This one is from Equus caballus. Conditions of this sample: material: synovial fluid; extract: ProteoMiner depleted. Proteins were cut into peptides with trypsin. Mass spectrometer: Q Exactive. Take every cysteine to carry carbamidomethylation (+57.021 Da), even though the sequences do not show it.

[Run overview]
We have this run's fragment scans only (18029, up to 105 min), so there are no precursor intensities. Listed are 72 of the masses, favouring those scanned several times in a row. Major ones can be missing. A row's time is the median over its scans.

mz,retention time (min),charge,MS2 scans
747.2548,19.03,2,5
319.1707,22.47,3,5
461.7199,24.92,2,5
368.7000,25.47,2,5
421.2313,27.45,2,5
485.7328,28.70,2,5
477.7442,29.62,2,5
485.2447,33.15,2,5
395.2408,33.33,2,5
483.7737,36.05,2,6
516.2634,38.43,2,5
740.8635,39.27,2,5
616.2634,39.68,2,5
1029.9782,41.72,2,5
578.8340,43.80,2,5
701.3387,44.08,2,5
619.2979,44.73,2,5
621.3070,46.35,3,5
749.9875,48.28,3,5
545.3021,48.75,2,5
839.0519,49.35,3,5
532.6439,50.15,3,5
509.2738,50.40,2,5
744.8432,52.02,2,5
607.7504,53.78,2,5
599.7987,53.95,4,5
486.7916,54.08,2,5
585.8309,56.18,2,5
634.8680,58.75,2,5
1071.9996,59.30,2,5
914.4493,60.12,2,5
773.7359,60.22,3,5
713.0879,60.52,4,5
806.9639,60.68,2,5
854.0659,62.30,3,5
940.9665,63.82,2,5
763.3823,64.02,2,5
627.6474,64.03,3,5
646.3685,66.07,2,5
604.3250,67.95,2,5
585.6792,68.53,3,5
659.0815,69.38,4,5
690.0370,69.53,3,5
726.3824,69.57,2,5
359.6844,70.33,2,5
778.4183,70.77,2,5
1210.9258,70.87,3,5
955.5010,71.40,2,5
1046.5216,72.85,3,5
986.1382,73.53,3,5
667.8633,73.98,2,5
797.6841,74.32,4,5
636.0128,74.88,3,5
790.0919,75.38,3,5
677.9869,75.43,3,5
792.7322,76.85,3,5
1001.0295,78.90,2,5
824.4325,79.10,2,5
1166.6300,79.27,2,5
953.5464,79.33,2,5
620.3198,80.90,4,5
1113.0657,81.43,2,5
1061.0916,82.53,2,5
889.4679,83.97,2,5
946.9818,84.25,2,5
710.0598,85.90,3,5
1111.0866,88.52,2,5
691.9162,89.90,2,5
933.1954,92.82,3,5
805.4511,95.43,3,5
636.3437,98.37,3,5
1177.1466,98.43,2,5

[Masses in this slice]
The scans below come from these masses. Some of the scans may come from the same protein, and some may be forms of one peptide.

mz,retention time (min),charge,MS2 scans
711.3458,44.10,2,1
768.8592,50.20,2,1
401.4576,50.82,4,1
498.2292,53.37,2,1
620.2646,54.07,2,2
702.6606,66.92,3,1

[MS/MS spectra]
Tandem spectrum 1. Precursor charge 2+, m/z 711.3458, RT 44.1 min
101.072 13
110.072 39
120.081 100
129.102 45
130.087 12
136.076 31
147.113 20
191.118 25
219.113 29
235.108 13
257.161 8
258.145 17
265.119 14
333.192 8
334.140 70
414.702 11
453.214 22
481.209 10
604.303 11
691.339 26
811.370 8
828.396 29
Best candidate: FADFIHSSNQQK
Conf.: 99%
From: Alpha-2-macroglobulin (A2M, F6QAD8)
Peak identities: 101.072 = imm(Q), 110.072 = imm(H), 120.081 = imm(F), 129.102 = y1-H2O, 130.087 = y1-NH3, 147.113 = y1, 191.118 = a2, 219.113 = b2, 257.161 = y2-H2O, 258.145 = y2-NH3, 334.140 = b3, 414.702 = y7++, 453.214 = b8++, 481.209 = b4, 604.303 = y5, 691.339 = y6, 811.370 = y7-NH3, 828.396 = y7

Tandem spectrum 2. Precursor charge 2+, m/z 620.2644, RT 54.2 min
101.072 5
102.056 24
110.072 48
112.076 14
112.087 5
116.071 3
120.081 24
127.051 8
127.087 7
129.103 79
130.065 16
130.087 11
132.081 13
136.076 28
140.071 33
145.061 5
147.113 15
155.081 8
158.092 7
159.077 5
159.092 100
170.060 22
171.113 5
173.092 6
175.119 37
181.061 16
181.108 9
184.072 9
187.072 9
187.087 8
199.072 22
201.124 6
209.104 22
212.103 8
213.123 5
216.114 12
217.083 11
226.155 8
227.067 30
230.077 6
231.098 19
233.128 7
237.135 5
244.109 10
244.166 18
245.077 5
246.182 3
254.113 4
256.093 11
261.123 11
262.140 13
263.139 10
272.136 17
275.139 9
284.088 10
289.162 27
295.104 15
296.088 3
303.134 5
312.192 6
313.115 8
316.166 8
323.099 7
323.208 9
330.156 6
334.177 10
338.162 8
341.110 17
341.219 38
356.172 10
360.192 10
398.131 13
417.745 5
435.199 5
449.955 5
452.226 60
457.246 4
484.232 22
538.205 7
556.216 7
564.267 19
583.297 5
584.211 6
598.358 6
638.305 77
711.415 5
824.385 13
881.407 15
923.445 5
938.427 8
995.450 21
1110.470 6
Best candidate: EDGGGWWYNR
Conf.: 99%
From: Fibrinogen beta chain (FGB, F6PH38)
Peak identities: 102.056 = a1, 112.087 = imm(R-NH3), 136.076 = imm(Y), 158.092 = y1-NH3, 159.092 = imm(W), 175.119 = y1, 217.083 = a2, 227.067 = b2-H2O, 230.077 = internal DGG, 245.077 = b2, 272.136 = y2-NH3, 284.088 = b3-H2O, 289.162 = y2, 341.110 = b4-H2O, 398.131 = b5-H2O, 435.199 = y3-NH3, 452.226 = y3, 584.211 = b6-H2O, 638.305 = y4, 824.385 = y5, 881.407 = y6, 938.427 = y7, 995.450 = y8, 1110.470 = y9

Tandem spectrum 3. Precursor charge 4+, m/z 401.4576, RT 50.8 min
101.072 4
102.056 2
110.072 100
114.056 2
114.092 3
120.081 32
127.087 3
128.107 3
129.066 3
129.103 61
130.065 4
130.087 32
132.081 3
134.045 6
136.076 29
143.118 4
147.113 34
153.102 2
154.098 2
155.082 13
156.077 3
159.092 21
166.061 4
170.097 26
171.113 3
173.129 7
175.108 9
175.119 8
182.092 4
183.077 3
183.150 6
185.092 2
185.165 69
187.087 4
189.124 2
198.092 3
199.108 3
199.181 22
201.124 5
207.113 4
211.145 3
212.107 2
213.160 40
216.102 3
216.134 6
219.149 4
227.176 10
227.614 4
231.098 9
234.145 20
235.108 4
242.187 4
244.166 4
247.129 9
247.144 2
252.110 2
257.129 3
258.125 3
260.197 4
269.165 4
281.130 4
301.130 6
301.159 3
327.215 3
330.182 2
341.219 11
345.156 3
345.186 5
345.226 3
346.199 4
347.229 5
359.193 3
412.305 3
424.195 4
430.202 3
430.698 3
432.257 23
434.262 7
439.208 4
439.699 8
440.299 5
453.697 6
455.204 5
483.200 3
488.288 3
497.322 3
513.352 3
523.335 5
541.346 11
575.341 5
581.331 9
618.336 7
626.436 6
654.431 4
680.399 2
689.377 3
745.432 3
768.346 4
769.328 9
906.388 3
Best candidate: QAYHTANHVFSLSK
Conf.: 90%
From: Alpha-2-macroglobulin (A2M, F6QAD8)
Peak identities: 101.072 = a1, 110.072 = imm(H), 120.081 = imm(F), 129.103 = y1-H2O, 130.087 = y1-NH3, 136.076 = imm(Y), 147.113 = y1, 182.092 = b2-H2O, 183.077 = b2-NH3, 216.134 = y2-H2O, 234.145 = y2, 345.156 = b3-H2O, 347.229 = y3, 424.195 = internal HTAN, 434.262 = y4, 453.697 = b8-NH3++, 483.200 = b4-NH3, 581.331 = y5, 680.399 = y6, 768.346 = b7-H2O, 769.328 = b7-NH3, 906.388 = b8-NH3

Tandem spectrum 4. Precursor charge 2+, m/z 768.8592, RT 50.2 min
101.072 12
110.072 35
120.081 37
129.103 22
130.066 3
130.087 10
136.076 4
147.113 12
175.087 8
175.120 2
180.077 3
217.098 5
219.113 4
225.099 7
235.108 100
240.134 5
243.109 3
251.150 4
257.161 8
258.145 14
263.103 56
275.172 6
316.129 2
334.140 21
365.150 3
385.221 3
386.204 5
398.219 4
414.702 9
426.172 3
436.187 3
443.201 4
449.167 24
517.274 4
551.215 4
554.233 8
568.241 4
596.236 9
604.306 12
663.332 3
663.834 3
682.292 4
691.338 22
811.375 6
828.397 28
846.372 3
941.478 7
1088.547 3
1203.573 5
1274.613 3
Relative to scan 1, the neutral mass is about 115.03 Da heavier. Recurring here: that scan's y1, y5, y6, y7 and y7++. Shifted by that mass: that scan's b2 to 334.140 (b3 here), b3 to 449.167 (b4 here), b4 to 596.236 (b5 here).
Best candidate: DFADFIHSSNQQK
Conf.: 99%
From: Alpha-2-macroglobulin (A2M, F6QAD8)
Peak identities: 101.072 = imm(Q), 110.072 = imm(H), 120.081 = imm(F), 129.103 = y1-H2O, 130.087 = y1-NH3, 147.113 = y1, 219.113 = internal FA, 225.099 = internal HS, 235.108 = a2, 243.109 = internal NQ, 251.150 = internal IH, 257.161 = y2-H2O, 258.145 = y2-NH3, 263.103 = b2, 275.172 = y2, 316.129 = b3-H2O, 334.140 = b3, 385.221 = y3-H2O, 386.204 = y3-NH3, 398.219 = internal FIH, 414.702 = y7++, 426.172 = internal HSSN, 449.167 = b4, 517.274 = y4, 568.241 = a5, 596.236 = b5, 604.306 = y5, 691.338 = y6, 811.375 = y7-NH3, 828.397 = y7, 846.372 = b7, 941.478 = y8, 1088.547 = y9, 1203.573 = y10, 1274.613 = y11

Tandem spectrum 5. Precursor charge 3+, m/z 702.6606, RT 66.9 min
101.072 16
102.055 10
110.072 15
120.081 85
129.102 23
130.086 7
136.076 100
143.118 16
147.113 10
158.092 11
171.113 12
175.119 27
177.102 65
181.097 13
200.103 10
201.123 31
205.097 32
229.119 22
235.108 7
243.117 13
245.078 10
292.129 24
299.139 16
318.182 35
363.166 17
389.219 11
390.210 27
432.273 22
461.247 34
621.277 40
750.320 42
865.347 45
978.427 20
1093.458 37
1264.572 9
Best candidate: GFLAYYQAVDLDECASQR
Conf.: 99%
From: Complement C1r subcomponent (C1R, F6Z5L1)
Peak identities: 101.072 = imm(Q), 102.055 = imm(E), 120.081 = imm(F), 136.076 = imm(Y), 143.118 = internal AV-CO, 158.092 = y1-NH3, 171.113 = internal AV, 175.119 = y1, 177.102 = a2, 200.103 = internal QA, 201.123 = internal DL-CO, 205.097 = b2, 229.119 = internal DL, 235.108 = internal AY, 245.078 = internal DE, 292.129 = internal YQ, 318.182 = b3, 363.166 = internal YQA, 389.219 = b4, 390.210 = y3, 461.247 = y4, 621.277 = y5, 750.320 = y6, 865.347 = y7, 978.427 = y8, 1093.458 = y9

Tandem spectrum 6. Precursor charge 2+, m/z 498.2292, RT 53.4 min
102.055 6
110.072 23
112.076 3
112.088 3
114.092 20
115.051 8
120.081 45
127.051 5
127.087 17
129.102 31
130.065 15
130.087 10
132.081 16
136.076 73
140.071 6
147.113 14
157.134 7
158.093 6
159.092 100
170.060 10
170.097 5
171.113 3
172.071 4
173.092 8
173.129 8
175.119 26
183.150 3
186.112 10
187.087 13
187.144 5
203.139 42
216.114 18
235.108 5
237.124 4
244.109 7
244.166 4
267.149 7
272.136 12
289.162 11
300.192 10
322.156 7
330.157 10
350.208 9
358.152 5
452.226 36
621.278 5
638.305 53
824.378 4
Relative to scan 2, the neutral mass is about 244.07 Da lighter. Recurring here: scan 2's y1, y2, y3, y4 and y5.
Best candidate: GGGWWYNR
Conf.: 99%
From: Fibrinogen beta chain (FGB, F6PH38)
Peak identities: 112.088 = imm(R-NH3), 115.051 = b2, 136.076 = imm(Y), 158.093 = y1-NH3, 159.092 = imm(W), 172.071 = b3, 175.119 = y1, 216.114 = internal GW-CO, 244.109 = internal GW, 272.136 = y2-NH3, 289.162 = y2, 330.157 = a4, 358.152 = b4, 452.226 = y3, 621.278 = y4-NH3, 638.305 = y4, 824.378 = y5

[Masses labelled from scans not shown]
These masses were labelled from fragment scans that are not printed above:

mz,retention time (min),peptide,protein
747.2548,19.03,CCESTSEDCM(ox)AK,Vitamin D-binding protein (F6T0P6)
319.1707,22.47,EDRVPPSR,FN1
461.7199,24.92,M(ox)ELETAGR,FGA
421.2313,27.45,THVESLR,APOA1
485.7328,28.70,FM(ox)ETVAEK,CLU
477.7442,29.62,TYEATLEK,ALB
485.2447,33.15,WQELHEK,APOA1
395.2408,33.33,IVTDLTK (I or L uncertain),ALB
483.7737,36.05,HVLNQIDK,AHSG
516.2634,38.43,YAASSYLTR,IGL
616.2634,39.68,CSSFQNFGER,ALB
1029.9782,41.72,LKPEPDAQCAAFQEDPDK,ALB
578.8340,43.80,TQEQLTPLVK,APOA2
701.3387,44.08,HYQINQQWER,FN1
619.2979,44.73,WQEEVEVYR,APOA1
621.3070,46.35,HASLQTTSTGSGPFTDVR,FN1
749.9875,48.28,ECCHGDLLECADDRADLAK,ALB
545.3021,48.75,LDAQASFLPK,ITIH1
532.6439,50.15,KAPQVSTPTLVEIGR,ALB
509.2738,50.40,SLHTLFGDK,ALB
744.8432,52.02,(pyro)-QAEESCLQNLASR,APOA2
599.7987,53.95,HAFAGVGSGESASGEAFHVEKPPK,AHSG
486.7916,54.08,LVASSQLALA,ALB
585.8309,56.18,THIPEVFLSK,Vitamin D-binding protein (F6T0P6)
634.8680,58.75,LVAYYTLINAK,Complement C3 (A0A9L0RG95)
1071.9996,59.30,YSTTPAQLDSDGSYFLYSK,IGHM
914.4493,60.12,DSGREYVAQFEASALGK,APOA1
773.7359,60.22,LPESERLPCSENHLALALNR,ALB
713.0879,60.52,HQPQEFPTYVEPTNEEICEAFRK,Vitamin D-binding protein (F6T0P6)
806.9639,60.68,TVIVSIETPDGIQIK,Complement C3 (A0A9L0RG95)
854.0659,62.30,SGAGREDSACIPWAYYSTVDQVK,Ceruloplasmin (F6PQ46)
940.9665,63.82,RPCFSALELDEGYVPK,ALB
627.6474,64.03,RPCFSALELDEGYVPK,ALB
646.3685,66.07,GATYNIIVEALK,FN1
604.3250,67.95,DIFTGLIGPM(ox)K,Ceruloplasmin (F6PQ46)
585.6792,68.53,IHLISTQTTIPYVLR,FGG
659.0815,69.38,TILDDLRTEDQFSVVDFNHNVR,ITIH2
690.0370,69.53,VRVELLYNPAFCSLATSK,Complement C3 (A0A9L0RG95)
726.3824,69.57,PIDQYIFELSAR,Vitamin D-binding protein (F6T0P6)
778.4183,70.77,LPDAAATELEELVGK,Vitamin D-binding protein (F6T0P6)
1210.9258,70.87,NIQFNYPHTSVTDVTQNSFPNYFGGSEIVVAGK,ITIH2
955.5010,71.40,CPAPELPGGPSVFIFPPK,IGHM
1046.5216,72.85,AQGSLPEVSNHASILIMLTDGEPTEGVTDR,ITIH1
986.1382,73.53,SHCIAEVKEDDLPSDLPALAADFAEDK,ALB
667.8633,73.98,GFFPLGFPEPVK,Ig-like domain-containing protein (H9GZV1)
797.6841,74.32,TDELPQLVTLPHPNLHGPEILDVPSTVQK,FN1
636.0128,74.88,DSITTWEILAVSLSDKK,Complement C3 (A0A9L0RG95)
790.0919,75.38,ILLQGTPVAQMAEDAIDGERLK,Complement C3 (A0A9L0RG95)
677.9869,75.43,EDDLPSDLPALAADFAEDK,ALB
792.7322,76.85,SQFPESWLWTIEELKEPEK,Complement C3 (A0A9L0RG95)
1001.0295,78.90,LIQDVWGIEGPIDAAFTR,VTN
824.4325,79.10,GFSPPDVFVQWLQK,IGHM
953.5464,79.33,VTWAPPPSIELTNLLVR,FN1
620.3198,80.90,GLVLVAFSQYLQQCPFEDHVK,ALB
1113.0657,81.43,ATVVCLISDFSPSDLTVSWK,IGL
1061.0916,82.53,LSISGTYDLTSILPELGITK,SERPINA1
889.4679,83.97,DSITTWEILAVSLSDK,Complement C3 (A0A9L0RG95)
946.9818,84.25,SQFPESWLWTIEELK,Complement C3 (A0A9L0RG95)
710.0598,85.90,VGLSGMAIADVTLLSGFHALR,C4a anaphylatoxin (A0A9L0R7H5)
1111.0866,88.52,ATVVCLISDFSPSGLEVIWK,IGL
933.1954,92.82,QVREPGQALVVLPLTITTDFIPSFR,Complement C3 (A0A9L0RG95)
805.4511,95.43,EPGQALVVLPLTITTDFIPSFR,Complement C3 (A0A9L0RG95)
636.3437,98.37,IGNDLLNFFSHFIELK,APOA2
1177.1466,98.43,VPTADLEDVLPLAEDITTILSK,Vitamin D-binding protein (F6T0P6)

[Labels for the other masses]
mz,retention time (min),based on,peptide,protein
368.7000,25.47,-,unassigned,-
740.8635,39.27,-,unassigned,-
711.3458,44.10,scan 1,FADFIHSSNQQK,A2M
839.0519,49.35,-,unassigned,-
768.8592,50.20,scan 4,DFADFIHSSNQQK,A2M
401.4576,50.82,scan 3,QAYHTANHVFSLSK,A2M
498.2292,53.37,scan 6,GGGWWYNR,FGB
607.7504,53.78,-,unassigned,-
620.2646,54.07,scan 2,EDGGGWWYNR,FGB
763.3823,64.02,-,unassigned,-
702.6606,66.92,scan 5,GFLAYYQAVDLDECASQR,C1R
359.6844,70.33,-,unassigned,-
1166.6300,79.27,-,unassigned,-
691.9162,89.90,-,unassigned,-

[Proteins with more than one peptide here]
- Scans 1, 3 and 4: 3 peptides of Alpha-2-macroglobulin (A2M, F6QAD8). These scans cover residues 445-458 and 628-640 of its 1467 residues.
- Scans 2 and 6: 2 peptides of Fibrinogen beta chain (FGB, F6PH38). These scans cover residues 431-440 of its 495 residues.